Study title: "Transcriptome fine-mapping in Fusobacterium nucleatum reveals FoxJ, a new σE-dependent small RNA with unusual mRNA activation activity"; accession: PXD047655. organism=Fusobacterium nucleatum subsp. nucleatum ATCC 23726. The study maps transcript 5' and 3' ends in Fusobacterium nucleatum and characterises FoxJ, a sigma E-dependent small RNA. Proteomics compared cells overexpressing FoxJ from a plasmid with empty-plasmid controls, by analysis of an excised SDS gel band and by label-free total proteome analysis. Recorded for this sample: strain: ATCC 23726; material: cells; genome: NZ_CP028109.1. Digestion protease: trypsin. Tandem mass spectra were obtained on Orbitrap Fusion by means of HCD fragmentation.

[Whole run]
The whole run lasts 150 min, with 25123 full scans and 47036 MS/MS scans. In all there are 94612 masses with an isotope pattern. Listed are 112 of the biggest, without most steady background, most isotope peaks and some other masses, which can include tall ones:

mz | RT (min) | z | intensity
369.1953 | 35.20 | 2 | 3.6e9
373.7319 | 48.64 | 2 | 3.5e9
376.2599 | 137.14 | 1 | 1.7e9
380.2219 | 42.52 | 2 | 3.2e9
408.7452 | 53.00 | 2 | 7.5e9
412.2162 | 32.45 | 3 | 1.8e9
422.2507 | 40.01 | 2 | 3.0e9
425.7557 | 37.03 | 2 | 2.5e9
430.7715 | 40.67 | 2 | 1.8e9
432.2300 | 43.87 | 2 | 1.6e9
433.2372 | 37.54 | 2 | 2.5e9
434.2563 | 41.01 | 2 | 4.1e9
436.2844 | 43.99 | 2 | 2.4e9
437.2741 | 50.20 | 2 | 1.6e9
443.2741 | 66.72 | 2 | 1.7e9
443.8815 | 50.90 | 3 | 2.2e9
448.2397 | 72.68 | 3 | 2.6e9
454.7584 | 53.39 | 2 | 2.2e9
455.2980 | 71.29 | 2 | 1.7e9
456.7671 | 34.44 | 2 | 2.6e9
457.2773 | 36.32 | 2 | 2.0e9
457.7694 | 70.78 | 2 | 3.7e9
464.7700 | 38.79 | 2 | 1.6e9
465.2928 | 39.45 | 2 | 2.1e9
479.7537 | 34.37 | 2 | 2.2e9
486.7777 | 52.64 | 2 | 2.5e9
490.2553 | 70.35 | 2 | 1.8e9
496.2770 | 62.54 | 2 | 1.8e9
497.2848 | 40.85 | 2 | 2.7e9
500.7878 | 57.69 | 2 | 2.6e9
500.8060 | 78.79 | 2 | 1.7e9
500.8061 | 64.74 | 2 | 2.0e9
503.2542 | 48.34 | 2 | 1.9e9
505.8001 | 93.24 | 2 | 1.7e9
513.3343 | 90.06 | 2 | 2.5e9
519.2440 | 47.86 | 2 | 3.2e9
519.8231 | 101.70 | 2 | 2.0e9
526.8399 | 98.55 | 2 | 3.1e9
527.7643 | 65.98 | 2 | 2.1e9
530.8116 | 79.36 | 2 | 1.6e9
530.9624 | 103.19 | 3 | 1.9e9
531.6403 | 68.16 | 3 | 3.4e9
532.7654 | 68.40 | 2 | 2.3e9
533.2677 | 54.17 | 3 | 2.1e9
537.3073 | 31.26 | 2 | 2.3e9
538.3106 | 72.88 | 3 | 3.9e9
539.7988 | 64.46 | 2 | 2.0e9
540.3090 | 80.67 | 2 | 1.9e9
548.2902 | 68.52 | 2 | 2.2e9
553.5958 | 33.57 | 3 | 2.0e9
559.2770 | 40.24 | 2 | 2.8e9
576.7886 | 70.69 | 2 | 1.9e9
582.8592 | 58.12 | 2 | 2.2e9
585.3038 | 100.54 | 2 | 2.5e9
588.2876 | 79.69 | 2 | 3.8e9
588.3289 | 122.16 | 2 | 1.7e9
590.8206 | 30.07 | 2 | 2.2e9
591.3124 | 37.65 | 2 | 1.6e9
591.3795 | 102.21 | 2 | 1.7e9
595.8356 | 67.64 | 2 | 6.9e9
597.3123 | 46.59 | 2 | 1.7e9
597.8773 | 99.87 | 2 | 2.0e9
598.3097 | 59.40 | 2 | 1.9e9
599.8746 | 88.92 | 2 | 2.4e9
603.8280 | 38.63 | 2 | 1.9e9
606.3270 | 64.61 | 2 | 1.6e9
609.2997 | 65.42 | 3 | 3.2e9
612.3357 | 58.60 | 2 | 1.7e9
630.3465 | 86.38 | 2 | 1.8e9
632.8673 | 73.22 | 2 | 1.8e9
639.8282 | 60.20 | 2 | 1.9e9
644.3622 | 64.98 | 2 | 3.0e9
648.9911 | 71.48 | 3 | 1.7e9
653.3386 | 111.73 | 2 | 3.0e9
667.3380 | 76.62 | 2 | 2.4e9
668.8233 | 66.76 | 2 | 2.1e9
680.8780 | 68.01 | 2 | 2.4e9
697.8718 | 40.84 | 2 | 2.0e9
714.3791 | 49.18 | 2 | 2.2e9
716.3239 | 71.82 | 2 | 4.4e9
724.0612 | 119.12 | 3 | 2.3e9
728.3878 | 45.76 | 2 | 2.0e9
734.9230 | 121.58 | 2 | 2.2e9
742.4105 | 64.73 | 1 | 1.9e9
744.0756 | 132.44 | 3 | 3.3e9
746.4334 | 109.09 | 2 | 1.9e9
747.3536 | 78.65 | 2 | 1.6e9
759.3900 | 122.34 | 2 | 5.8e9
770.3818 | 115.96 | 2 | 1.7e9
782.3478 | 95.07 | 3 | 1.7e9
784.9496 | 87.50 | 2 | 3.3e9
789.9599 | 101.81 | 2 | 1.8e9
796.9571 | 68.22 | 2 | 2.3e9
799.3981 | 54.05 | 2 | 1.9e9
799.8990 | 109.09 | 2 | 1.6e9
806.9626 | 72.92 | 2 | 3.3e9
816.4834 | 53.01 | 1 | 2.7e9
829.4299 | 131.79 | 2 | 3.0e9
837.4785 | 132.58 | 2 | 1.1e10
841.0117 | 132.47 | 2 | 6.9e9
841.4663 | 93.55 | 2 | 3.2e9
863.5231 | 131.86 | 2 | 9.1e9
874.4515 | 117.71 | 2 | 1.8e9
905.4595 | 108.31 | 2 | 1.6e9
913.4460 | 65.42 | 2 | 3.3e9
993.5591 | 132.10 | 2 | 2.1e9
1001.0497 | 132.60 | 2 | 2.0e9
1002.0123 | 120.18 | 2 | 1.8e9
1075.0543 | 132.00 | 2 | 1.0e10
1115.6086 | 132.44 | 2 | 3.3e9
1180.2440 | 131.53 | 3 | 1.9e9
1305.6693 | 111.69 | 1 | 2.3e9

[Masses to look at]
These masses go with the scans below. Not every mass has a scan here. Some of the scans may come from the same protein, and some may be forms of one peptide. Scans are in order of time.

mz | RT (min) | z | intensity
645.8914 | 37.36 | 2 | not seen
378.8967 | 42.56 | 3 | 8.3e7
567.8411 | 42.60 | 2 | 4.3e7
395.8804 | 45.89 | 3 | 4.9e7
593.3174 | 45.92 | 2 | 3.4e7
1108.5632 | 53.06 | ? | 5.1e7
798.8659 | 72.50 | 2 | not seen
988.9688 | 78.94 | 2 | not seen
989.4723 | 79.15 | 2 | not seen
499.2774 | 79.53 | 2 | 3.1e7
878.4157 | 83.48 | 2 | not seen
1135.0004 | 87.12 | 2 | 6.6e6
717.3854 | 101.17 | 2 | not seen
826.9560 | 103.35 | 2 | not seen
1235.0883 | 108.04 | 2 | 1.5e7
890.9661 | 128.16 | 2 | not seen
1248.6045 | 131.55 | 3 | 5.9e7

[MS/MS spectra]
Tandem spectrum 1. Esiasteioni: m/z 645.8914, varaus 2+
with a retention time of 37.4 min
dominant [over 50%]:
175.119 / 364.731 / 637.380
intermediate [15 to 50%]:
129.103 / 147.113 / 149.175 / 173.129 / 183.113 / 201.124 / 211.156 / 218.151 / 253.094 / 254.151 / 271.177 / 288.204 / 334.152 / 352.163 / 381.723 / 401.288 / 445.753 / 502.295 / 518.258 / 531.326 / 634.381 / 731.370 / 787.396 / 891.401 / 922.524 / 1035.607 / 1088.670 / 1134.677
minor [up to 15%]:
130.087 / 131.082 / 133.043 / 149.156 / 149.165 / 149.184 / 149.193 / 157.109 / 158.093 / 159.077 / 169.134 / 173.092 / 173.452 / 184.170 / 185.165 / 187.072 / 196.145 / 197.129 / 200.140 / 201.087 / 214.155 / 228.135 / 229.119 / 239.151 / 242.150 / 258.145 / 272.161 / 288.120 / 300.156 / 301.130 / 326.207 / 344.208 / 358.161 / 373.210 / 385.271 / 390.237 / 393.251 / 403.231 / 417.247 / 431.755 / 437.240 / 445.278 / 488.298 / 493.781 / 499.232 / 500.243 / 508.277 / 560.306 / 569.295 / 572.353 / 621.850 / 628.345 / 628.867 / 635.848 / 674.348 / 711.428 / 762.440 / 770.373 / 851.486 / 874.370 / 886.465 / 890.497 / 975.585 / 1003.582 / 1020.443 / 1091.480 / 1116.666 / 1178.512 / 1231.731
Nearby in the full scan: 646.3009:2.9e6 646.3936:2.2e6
Peak identities:
ion	m/z
y_1	175.119
y_2	288.204
y_3	401.288
y_7	851.486
y_8	922.524
y_9	1035.607
y_10	1134.677
b_6	634.381
b_7	762.440
b_7++	381.723
b_8	890.497
b_8++	445.753
b_9	1003.582
b_9++	502.295
b_10	1116.666
y_1-H2O	157.109
y_1-NH3	158.093
y_2-NH3	271.177
b_2-NH3	239.151
b_7-NH3++	373.210
b_8-NH3++	437.240
b_9-NH3++	493.781
a_9	975.585
a_10	1088.670
prec-NH3++	637.380
int. IAG	242.150
Match: RVIAGHQQLLR
Confidence: 99%
Could also be: none close
Another precursor seems to contribute: LSAEC(+57.02)GNDNIAK, charge 2, m/z 646.30; its peaks: y_1 147.113, b_2 201.124, y_2 218.151, b_3 272.161, y_4 445.278, y_5 560.306, y_6 674.348, y_7 731.370, y_8 891.401, y_9 1020.443, y_10 1091.480, y_11 1178.512

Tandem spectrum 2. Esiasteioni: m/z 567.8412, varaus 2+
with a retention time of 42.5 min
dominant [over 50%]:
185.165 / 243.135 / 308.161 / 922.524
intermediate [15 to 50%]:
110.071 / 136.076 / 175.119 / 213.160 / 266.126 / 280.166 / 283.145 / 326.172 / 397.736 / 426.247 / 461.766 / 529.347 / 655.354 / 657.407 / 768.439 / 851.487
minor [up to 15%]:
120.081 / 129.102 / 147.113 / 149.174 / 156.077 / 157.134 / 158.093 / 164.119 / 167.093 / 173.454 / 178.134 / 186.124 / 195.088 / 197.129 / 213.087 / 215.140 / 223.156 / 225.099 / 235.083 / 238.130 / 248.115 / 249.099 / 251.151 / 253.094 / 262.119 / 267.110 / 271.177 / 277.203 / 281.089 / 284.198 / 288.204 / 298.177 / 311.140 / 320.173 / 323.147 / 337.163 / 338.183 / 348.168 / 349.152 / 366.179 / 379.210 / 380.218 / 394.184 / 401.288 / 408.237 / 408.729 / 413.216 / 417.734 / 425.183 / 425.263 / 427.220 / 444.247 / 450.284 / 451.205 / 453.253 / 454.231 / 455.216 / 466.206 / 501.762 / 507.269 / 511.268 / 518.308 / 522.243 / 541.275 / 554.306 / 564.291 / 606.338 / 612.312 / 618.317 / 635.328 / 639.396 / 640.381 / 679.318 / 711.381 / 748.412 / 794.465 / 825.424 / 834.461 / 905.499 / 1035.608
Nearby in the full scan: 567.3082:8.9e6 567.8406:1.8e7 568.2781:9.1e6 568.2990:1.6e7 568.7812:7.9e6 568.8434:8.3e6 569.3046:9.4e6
Relative to scan 1, this peptide measures about 156.10 Da lighter. Recurring here: scan 1's y_1, y_2, y_3, y_7, y_8 and y_9. Shifted by that mass: that scan's b_7 to 606.338 (b_6 here).
Peak identities:
ion	m/z
y_1	175.119
y_2	288.204
y_3	401.288
y_4	529.347
y_5	657.407
y_6	794.465
y_6++	397.736
y_7	851.487
y_7++	426.247
y_8	922.524
y_8++	461.766
y_9	1035.608
y_9++	518.308
b_2	213.160
b_3	284.198
b_6	606.338
y_1-NH3	158.093
y_2-NH3	271.177
y_5-NH3	640.381
y_7-NH3	834.461
y_7-NH3++	417.734
y_8-NH3	905.499
y_8-NH3++	453.253
a_2	185.165
int. GH-CO	167.093
int. GH	195.088
int. HQ-CO	238.130
int. HQ	266.126
int. GHQ	323.147
int. IAGH	379.210
int. HQQ	394.184
int. GHQQ	451.205
int. HQQL	507.269
H immonium	110.071
Match: VIAGHQQLLR
Confidence: 99%
Could also be: none close
Another precursor seems to contribute: YFNVAGAHEK, charge 2, m/z 568.28; its peaks: y_1 147.113, b_2 311.140, y_3 413.216, b_3 425.183, y_5 541.275, y_6 612.312, y_7 711.381, y_8 825.424

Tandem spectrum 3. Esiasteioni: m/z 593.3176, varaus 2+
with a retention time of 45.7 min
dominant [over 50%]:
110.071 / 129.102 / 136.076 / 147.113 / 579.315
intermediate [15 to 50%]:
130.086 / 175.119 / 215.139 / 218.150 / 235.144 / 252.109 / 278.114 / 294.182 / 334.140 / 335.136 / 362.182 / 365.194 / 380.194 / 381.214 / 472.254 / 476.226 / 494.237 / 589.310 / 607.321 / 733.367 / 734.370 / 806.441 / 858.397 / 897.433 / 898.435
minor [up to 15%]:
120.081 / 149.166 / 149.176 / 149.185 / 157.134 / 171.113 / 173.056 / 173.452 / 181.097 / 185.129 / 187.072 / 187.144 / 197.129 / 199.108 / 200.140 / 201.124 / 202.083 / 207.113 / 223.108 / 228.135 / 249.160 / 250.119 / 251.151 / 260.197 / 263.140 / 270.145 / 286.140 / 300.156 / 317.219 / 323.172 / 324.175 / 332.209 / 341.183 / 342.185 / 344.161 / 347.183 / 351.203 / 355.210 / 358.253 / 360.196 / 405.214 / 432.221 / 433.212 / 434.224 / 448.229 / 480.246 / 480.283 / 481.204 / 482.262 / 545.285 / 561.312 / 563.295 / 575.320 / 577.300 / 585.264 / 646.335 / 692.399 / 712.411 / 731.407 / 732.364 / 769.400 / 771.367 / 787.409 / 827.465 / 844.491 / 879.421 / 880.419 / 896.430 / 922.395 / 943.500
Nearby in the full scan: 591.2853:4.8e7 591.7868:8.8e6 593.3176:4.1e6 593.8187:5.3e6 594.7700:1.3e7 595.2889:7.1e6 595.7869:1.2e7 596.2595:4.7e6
Peak identities:
ion	m/z
y_1	147.113
y_2	218.150
y_3	381.214
y_4	482.262
y_5	579.315
y_6	692.399
y_7	806.441
y_8	943.500
y_8++	472.254
b_3	380.194
b_4	494.237
b_5	607.321
y_1-H2O	129.102
y_1-NH3	130.086
y_2-H2O	200.140
y_2-NH3	201.124
b_3-H2O	362.182
b_4-H2O	476.226
b_5-H2O	589.310
b_7-H2O	787.409
a_2	215.139
int. PT-CO	171.113
int. PT-H2O	181.097
int. PT	199.108
int. NI	228.135
int. IH	251.151
int. HN	252.109
int. IHN	365.194
int. PTYA	433.212
H immonium	110.071
Y immonium	136.076
Match: EIHNIPTYAK
Confidence: 99%
Could also be: none close

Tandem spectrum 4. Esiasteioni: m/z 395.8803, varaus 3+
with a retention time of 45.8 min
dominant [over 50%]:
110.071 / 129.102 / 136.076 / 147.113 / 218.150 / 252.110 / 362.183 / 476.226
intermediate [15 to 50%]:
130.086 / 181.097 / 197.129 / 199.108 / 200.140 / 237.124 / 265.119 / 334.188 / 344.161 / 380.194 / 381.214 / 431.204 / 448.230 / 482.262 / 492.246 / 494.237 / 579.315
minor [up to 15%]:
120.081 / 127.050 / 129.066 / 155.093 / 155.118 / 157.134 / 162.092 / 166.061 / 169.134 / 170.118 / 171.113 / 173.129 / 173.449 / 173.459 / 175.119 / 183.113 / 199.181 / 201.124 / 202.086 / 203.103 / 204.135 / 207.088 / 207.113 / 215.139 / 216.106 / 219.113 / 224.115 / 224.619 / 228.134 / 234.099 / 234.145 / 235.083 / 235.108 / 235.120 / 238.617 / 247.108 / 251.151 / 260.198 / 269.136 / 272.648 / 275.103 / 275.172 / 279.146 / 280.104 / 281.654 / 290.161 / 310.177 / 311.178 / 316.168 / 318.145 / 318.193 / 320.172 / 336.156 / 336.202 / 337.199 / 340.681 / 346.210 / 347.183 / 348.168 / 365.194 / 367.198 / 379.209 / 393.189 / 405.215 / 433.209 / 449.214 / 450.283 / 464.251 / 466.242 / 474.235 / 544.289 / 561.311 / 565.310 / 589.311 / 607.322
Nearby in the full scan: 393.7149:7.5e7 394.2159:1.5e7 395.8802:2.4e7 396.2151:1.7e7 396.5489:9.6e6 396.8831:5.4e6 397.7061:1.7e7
Same neutral mass as scan 3, in a different charge state and at about the same time. Recurring here: scan 3's b_3, b_4, b_5, y_1, y_2, y_3, y_4 and y_5.
Peak identities:
ion	m/z
y_1	147.113
y_2	218.150
y_3	381.214
y_4	482.262
y_5	579.315
y_5++	290.161
b_3	380.194
b_4	494.237
b_5	607.322
y_1-H2O	129.102
y_1-NH3	130.086
y_2-H2O	200.140
y_2-NH3	201.124
y_4-H2O	464.251
b_3-H2O	362.183
b_4-H2O	476.226
b_4-H2O++	238.617
b_5-H2O	589.311
a_2	215.139
a_4	466.242
int. PT-CO	171.113
int. PT-H2O	181.097
int. PT	199.108
int. YA-CO	207.113
int. HN-CO	224.115
int. NI	228.134
int. YA	235.108
int. TY-CO	237.124
int. TY-H2O	247.108
int. IH	251.151
int. HN	252.110
int. TY	265.119
int. TYA-H2O	318.145
int. TYA	336.156
int. IHN	365.194
int. PTYA	433.209
H immonium	110.071
Y immonium	136.076
Match: EIHNIPTYAK
Confidence: 99%
Could also be: none close

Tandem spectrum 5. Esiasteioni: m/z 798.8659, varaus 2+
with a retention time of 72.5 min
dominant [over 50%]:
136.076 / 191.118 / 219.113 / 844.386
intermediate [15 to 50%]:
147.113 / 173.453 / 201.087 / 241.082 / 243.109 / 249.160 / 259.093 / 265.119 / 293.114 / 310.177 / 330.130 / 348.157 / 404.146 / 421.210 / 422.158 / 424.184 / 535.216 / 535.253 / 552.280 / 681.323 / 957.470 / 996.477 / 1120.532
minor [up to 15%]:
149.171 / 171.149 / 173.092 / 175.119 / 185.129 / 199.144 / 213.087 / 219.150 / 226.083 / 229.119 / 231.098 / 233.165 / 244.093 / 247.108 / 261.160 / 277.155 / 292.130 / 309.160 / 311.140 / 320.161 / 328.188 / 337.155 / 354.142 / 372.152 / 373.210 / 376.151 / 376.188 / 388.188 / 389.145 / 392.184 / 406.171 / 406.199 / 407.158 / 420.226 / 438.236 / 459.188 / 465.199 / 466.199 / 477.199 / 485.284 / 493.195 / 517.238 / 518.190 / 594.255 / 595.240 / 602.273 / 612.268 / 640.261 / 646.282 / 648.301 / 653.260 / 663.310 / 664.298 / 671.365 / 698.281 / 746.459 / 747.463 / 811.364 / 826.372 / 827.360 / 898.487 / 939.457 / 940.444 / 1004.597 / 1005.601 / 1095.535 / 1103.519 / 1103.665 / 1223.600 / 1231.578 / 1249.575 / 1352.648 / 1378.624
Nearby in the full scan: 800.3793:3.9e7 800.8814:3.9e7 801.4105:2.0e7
Peak identities:
ion	m/z
y_1	147.113
y_2	310.177
y_3	438.236
y_4	552.280
y_5	681.323
y_6	844.386
y_7	957.470
y_8	1120.532
y_9	1249.575
y_10	1378.624
b_2	219.113
b_3	348.157
b_4	477.199
b_5	640.261
y_3-H2O	420.226
y_3-NH3	421.210
y_4-NH3	535.253
y_5-H2O	663.310
y_5-NH3	664.298
y_6-H2O	826.372
y_6-NH3	827.360
y_7-H2O	939.457
y_7-NH3	940.444
b_4-H2O	459.188
a_2	191.118
a_3	320.161
a_5	612.268
int. AE-CO	173.092
int. AE	201.087
int. EN-H2O	226.083
int. EE-CO	231.098
int. EE-H2O	241.082
int. NQ	243.109
int. EN	244.093
int. YI-CO	249.160
int. EE	259.093
int. EY-CO	265.119
int. YI	277.155
int. QY	292.130
int. EY	293.114
int. AEE	330.130
int. ENQ-H2O	354.142
int. ENQ	372.152
int. EYI-H2O	388.188
int. YEN-H2O	389.145
int. EEY-H2O	404.146
int. NQY	406.171
int. EYI	406.199
int. YEN	407.158
int. EEY	422.158
int. AEEY	493.195
int. YENQ	535.216
Y immonium	136.076
Match: FAEEYIYENQYK
Confidence: 99%
Could also be: none close

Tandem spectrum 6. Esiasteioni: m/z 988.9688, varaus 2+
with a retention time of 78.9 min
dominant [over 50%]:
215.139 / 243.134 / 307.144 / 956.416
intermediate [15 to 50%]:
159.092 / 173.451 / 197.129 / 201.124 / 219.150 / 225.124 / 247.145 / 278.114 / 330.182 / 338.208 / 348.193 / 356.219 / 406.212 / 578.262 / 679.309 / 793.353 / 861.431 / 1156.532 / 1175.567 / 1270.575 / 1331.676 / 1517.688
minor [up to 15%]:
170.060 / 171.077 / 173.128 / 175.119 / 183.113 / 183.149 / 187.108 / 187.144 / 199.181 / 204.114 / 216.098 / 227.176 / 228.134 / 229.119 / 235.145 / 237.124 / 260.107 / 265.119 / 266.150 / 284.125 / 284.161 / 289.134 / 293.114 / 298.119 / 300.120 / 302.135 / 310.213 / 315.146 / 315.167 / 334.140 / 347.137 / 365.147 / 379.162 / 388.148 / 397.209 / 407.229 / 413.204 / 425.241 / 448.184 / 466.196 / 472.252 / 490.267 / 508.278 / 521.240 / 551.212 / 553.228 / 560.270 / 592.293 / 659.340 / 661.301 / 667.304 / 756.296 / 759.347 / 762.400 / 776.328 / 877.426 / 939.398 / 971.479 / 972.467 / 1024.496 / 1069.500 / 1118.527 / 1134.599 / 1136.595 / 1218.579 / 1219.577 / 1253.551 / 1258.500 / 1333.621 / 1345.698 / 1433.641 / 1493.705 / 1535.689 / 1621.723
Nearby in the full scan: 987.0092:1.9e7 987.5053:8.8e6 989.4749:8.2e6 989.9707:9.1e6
Peak identities:
ion	m/z
y_2	307.144
y_3	406.212
y_4	521.240
y_5	578.262
y_6	679.309
y_7	793.353
y_8	956.416
y_9	1069.500
y_10	1156.532
y_11	1270.575
y_12	1433.641
y_14	1621.723
b_2	243.134
b_3	356.219
y_2-H2O	289.134
y_6-H2O	661.301
y_7-NH3	776.328
y_8-NH3	939.398
y_11-NH3	1253.551
b_2-H2O	225.124
b_3-H2O	338.208
b_4-H2O	425.241
a_2	215.139
int. IS-CO	173.128
int. IS-H2O	183.113
int. LI-CO	199.181
int. IS	201.124
int. NT	216.098
int. LI	227.176
int. TY-CO	237.124
int. VC(+57.02)	260.107
int. TY	265.119
int. YN	278.114
int. NSI	315.167
int. YNS-H2O	347.137
int. YNS	365.147
int. TYN	379.162
int. NTGD	388.148
int. STYN	466.196
Match: ELISTYNSIYNTGDVC(+57.02)K
Confidence: 99%
Could also be: none close

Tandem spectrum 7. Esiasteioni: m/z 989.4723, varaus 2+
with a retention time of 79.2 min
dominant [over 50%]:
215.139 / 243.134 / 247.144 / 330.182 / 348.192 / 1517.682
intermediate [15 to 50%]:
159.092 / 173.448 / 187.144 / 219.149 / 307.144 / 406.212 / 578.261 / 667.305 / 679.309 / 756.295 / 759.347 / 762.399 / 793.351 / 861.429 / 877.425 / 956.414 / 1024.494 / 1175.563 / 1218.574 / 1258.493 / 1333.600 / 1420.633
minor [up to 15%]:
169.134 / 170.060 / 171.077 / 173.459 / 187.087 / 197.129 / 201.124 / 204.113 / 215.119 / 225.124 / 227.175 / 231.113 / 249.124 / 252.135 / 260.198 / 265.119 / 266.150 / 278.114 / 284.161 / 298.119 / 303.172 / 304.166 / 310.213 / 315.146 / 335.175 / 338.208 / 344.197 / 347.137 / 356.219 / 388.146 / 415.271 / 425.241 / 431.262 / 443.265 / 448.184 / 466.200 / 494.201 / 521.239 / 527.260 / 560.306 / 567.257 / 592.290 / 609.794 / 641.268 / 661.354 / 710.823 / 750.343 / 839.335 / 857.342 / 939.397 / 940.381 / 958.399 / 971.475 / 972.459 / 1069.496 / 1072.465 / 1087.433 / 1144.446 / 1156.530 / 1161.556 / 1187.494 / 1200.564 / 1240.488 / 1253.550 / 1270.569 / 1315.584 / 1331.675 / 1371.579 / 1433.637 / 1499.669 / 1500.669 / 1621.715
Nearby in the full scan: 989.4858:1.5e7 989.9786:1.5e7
Peak identities:
ion	m/z
y_2	307.144
y_3	406.212
y_4	521.239
y_5	578.261
y_6	679.309
y_7	793.351
y_8	956.414
y_9	1069.496
y_10	1156.530
y_11	1270.569
y_12	1433.637
y_14	1621.715
b_2	243.134
b_3	356.219
y_8-NH3	939.397
y_11-NH3	1253.550
b_2-H2O	225.124
b_3-H2O	338.208
b_4-H2O	425.241
a_2	215.139
int. NTGD	388.146
Match: ELISTYNSIYNTGDVC(+57.02)K isolated at M+1
Confidence: 99%
Could also be: none close

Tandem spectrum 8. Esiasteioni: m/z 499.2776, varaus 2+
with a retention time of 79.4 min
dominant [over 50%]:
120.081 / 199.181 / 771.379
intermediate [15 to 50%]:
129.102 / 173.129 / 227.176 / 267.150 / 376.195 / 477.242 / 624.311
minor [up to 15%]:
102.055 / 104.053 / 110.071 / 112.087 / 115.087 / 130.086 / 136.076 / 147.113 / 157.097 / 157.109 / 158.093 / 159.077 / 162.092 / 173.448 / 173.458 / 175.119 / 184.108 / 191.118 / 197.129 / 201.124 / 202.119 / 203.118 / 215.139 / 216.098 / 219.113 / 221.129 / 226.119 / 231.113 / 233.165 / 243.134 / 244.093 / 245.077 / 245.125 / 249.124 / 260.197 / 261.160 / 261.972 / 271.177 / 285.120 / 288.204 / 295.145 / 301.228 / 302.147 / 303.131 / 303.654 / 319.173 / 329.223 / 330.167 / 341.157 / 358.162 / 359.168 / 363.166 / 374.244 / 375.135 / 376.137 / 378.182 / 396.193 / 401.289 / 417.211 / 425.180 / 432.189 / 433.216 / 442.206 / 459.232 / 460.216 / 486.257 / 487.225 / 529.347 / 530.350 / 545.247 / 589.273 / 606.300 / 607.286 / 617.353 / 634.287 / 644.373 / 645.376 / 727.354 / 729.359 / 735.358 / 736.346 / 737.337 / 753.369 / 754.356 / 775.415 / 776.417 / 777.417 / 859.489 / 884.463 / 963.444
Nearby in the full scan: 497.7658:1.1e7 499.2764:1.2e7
Peak identities:
ion	m/z
y_1	175.119
y_3	319.173
y_4	376.195
y_5	477.242
y_6	624.311
y_7	771.379
y_8	884.463
b_2	227.176
b_3	374.244
y_1-H2O	157.109
y_1-NH3	158.093
y_2-NH3	245.125
y_3-NH3	302.147
y_4-NH3	359.168
y_5-H2O	459.232
y_5-NH3	460.216
y_6-H2O	606.300
y_6-NH3	607.286
y_6-H2O++	303.654
y_7-H2O	753.369
y_7-NH3	754.356
a_2	199.181
int. TG	159.077
int. TGG	216.098
int. FT-CO	221.129
int. FT-H2O	231.113
int. IF-CO	233.165
int. FT	249.124
int. IF	261.160
int. FF-CO	267.150
int. FF	295.145
int. TGGS	303.131
int. FTGG	363.166
int. FFT-H2O	378.182
int. FFT	396.193
R-NH3 immonium	112.087
F immonium	120.081
Match: IIFFTGGSR
Confidence: 99%
Could also be: none close

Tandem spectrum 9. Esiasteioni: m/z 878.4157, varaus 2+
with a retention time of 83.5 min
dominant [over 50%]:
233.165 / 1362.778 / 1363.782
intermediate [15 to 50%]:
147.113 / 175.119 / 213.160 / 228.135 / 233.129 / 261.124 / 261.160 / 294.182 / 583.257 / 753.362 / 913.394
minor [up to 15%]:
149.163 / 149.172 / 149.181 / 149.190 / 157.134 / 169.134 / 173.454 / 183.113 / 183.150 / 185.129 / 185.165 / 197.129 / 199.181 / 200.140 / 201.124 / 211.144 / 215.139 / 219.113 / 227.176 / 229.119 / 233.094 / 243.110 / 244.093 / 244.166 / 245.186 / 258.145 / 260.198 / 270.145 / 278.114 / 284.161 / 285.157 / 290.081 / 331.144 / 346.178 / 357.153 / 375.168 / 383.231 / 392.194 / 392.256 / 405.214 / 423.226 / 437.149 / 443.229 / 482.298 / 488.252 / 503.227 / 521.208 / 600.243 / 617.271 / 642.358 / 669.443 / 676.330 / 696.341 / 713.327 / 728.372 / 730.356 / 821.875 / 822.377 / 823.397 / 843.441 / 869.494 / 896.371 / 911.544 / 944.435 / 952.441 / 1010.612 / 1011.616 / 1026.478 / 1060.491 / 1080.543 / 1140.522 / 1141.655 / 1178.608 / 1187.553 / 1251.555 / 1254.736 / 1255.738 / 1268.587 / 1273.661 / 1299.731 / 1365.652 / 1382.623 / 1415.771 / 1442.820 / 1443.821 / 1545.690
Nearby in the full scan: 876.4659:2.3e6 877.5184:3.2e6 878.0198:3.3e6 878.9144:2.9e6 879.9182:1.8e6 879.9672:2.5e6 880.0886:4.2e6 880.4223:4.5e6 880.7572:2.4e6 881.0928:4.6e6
Peak identities:
ion	m/z
y_1	147.113
y_2	294.182
y_3	423.226
y_4	583.257
y_5	696.341
y_6	753.362
y_7	913.394
y_8	1026.478
y_9	1140.522
y_10	1268.587
y_11	1382.623
y_12	1545.690
y_13++	821.875
b_2	211.144
b_4	488.252
b_6	730.356
b_7	843.441
b_9	1060.491
y_3-H2O	405.214
y_7-NH3	896.371
y_10-NH3	1251.555
b_6-NH3	713.327
a_2	183.150
int. IC(+57.02)G	331.144
int. NQN	357.153
int. PYN	375.168
int. C(+57.02)EF	437.149
int. PYNQ	503.227
int. PYNQN	617.271
y_13++ isotope	822.377
Match: IPYNQNIC(+57.02)GLC(+57.02)EFK
Confidence: 50%
Could also be: IPYNQNIC(+57.02)GIC(+57.02)EFK - 50%
These differ only by I and L, which have the same mass.

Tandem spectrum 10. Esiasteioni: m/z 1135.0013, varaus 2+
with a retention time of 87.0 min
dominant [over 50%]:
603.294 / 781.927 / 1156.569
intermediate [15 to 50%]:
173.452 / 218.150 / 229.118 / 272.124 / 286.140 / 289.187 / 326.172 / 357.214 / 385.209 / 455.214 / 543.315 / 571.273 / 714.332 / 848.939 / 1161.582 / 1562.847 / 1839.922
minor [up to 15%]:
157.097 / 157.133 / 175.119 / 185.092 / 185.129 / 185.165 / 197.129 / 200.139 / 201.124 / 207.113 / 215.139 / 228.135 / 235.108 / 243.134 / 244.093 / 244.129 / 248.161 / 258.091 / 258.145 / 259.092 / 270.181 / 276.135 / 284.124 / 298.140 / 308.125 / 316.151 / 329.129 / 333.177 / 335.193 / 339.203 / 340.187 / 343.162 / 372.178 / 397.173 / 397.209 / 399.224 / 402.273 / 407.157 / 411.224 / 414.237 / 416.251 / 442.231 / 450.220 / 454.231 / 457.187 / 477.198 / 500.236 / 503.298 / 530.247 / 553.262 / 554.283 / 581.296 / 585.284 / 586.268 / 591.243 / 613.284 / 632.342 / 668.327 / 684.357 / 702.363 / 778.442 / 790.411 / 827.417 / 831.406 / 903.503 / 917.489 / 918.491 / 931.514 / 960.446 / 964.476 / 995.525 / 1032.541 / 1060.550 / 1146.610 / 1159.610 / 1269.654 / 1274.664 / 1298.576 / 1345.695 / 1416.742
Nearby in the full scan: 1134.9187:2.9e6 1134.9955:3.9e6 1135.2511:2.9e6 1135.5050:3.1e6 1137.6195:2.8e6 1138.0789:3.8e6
Peak identities: none made
Match: unassigned

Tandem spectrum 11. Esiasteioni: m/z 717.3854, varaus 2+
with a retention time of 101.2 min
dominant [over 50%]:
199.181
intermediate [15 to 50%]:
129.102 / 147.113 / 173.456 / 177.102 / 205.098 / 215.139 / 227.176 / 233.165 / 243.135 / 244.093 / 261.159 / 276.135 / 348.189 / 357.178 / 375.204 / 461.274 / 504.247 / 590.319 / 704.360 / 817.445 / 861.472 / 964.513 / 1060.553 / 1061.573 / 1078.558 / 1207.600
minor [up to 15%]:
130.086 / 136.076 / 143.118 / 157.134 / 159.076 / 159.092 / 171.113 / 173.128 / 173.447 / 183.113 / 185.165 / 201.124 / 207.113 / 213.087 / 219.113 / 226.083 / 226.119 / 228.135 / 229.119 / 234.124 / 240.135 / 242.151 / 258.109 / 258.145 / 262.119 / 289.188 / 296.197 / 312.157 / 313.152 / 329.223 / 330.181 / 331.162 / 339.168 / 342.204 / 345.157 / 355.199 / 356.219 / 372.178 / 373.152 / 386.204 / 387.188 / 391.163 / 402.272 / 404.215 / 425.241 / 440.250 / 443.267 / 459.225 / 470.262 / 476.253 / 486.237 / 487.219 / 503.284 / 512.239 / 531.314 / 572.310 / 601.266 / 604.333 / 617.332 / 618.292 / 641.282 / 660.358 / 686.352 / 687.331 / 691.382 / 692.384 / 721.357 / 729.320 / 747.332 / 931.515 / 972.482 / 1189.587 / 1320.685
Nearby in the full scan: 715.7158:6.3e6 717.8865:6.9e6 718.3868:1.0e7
Peak identities:
ion	m/z
y_1	147.113
y_2	261.159
y_3	348.189
y_4	461.274
y_5	590.319
y_6	704.360
y_7	817.445
y_8	964.513
y_9	1078.558
y_10	1207.600
y_11	1320.685
b_2	227.176
b_3	356.219
b_4	470.262
b_5	617.332
y_1-H2O	129.102
y_1-NH3	130.086
y_3-H2O	330.181
y_3-NH3	331.162
y_4-H2O	443.267
y_5-H2O	572.310
y_6-H2O	686.352
y_6-NH3	687.331
y_9-H2O	1060.553
y_10-H2O	1189.587
a_2	199.181
int. LEN-H2O	339.168
int. LEN	357.178
int. ENF-H2O	373.152
int. NFL	375.204
int. ENF	391.163
int. LENF	504.247
Match: ILENFLNEISNK
Confidence: 99%
Could also be: none close

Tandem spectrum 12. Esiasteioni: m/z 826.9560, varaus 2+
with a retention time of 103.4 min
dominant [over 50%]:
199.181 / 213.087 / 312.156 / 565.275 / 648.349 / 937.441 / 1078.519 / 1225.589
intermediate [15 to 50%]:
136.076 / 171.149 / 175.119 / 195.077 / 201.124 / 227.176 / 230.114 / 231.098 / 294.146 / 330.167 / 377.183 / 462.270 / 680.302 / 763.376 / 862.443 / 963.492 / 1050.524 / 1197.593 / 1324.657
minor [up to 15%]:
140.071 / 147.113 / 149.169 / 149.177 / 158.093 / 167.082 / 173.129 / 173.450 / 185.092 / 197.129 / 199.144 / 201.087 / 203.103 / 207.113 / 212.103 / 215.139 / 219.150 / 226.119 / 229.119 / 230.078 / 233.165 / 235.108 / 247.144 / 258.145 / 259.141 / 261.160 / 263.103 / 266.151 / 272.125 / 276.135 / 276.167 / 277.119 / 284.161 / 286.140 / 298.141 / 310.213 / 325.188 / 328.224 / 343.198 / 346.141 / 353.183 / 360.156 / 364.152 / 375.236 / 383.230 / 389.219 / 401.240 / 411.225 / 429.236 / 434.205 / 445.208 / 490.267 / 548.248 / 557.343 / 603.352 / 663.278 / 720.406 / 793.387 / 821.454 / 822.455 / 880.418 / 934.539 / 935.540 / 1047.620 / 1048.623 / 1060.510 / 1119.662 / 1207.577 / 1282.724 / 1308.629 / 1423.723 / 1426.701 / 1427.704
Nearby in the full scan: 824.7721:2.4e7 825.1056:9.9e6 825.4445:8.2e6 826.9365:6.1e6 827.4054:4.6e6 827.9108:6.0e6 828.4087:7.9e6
Peak identities:
ion	m/z
y_1	175.119
y_5	557.343
y_6	720.406
y_7	821.454
y_8	934.539
y_9	1047.620
b_2	201.087
b_3	272.125
y_1-NH3	158.093
b_4-H2O	353.183
Y immonium	136.076
y_7 isotope	822.455
y_8 isotope	935.540
y_9 isotope	1048.623
Match: EAAVYAIITYPVVSR isolated at M+1
Confidence: 75%
Could also be: none close

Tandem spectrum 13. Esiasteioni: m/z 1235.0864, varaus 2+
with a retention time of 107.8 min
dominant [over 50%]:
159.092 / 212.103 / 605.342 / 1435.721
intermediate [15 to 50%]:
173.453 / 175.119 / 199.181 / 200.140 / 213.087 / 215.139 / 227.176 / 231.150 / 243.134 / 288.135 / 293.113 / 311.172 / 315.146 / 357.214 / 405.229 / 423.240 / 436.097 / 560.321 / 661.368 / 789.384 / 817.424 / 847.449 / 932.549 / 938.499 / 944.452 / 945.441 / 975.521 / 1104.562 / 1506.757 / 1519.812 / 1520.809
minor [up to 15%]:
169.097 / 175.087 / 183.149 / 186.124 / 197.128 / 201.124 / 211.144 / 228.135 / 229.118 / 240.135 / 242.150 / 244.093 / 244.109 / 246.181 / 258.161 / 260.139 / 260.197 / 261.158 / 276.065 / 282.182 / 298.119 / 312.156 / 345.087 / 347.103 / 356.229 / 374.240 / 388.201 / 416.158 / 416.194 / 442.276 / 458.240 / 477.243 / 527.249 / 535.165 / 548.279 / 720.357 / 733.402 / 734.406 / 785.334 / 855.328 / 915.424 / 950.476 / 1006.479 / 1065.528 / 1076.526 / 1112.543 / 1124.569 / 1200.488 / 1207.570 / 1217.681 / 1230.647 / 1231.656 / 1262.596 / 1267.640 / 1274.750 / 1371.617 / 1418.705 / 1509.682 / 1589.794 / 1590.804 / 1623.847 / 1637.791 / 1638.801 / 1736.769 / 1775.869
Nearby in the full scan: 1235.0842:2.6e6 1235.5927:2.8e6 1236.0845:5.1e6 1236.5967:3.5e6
Peak identities:
ion	m/z
y_1	175.119
y_4	442.276
y_5	605.342
y_7	817.424
y_12	1230.647
b_2	276.065
b_3	436.097
b_4	535.165
y_12 isotope	1231.656
Match: C(+57.02)DC(+57.02)VFVTNEIGSGLVPDYPLGR isolated at M+1
Confidence: 90%
Could also be: none close
Another precursor seems to contribute: KFFPNVTDEEWNDWTWQVK, charge 2, m/z 1235.08; its peaks: y_2 246.181, y_3 374.240, b_3 423.240, y_4 560.321, y_5 661.368, b_6 733.402, y_6 847.449, b_10 1207.570, y_9 1262.596, y_13 1736.769

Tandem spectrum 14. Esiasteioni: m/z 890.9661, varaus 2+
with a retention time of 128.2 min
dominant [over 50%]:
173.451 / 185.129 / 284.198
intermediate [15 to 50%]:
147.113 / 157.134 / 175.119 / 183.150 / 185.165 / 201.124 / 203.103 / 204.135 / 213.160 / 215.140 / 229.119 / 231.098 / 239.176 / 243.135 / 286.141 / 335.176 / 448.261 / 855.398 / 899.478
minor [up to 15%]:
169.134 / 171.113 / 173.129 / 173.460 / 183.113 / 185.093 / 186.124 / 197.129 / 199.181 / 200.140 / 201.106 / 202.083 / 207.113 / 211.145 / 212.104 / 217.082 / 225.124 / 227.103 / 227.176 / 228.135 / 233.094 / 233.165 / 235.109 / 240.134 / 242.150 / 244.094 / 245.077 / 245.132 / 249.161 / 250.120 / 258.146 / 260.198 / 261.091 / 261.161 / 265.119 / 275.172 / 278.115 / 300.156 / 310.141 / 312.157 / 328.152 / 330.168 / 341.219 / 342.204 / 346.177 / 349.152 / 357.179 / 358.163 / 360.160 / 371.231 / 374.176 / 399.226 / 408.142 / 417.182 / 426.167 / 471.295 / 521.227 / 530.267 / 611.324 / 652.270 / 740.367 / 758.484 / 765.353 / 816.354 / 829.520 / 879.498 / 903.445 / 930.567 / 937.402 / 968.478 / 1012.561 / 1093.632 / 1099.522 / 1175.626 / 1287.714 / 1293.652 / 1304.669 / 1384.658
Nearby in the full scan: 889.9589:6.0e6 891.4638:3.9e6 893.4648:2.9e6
Peak identities:
ion	m/z
y_1	147.113
y_2	204.135
y_3	335.176
y_4	448.261
y_5	611.324
y_6	740.367
y_7	855.398
y_8	968.478
y_9	1099.522
y_12	1384.658
b_2	185.129
b_3	284.198
y_2-H2O	186.124
a_2	157.134
int. IGD	286.141
int. AVIG	341.219
int. LDE	358.163
int. DLM	360.160
int. IGDL	399.226
int. DEY	408.142
int. GDLM	417.182
int. LDEY	521.227
Match: IAVIGDLMLDEYIMGK
Confidence: 99%
Could also be: none close

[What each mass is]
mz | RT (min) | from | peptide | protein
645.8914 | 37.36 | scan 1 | RVIAGHQQLLR | rfaE
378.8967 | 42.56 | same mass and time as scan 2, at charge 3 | VIAGHQQLLR | rfaE
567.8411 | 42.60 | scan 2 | VIAGHQQLLR | rfaE
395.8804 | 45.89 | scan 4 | EIHNIPTYAK | rfaE
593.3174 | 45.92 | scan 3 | EIHNIPTYAK | rfaE
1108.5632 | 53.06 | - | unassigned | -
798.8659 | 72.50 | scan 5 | FAEEYIYENQYK | Bifunctional adenosylcobalamin biosynthesis protein CobU (D5REF4)
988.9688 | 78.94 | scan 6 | ELISTYNSIYNTGDVC(+57.02)K | rfaE
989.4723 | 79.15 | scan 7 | ELISTYNSIYNTGDVC(+57.02)K isolated at M+1 | rfaE
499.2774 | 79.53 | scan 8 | IIFFTGGSR | Bifunctional adenosylcobalamin biosynthesis protein CobU (D5REF4)
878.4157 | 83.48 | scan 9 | IPYNQNIC(+57.02)GLC(+57.02)EFK (I or L uncertain) | DNA 3'-5' helicase (D5RFU5)
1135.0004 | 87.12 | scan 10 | unassigned | -
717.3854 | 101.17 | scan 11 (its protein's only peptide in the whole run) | ILENFLNEISNK | Cyclic nucleotide-binding domain protein (D5REX3) (rests on one peptide)
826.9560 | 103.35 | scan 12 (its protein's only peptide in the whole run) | EAAVYAIITYPVVSR isolated at M+1 (uncertain) | cobS, if the peptide is right (rests on one peptide)
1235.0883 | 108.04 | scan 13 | C(+57.02)DC(+57.02)VFVTNEIGSGLVPDYPLGR isolated at M+1 | Bifunctional adenosylcobalamin biosynthesis protein CobU (D5REF4)
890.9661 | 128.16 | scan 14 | IAVIGDLMLDEYIMGK | rfaE
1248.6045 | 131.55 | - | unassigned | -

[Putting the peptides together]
- Scans 1, 2, 3, 4, 6, 7 and 14: 5 peptides of Bifunctional protein RfaE, domain I (rfaE, D5RFR1). These scans cover residues 14-29, 109-119, 247-256 and 309-325 of its 326 residues.
- Scans 5, 8 and 13: 3 peptides of Bifunctional adenosylcobalamin biosynthesis protein CobU (HMPREF0397_1589, D5REF4). These scans cover residues 4-12, 18-29 and 134-155 of its 187 residues.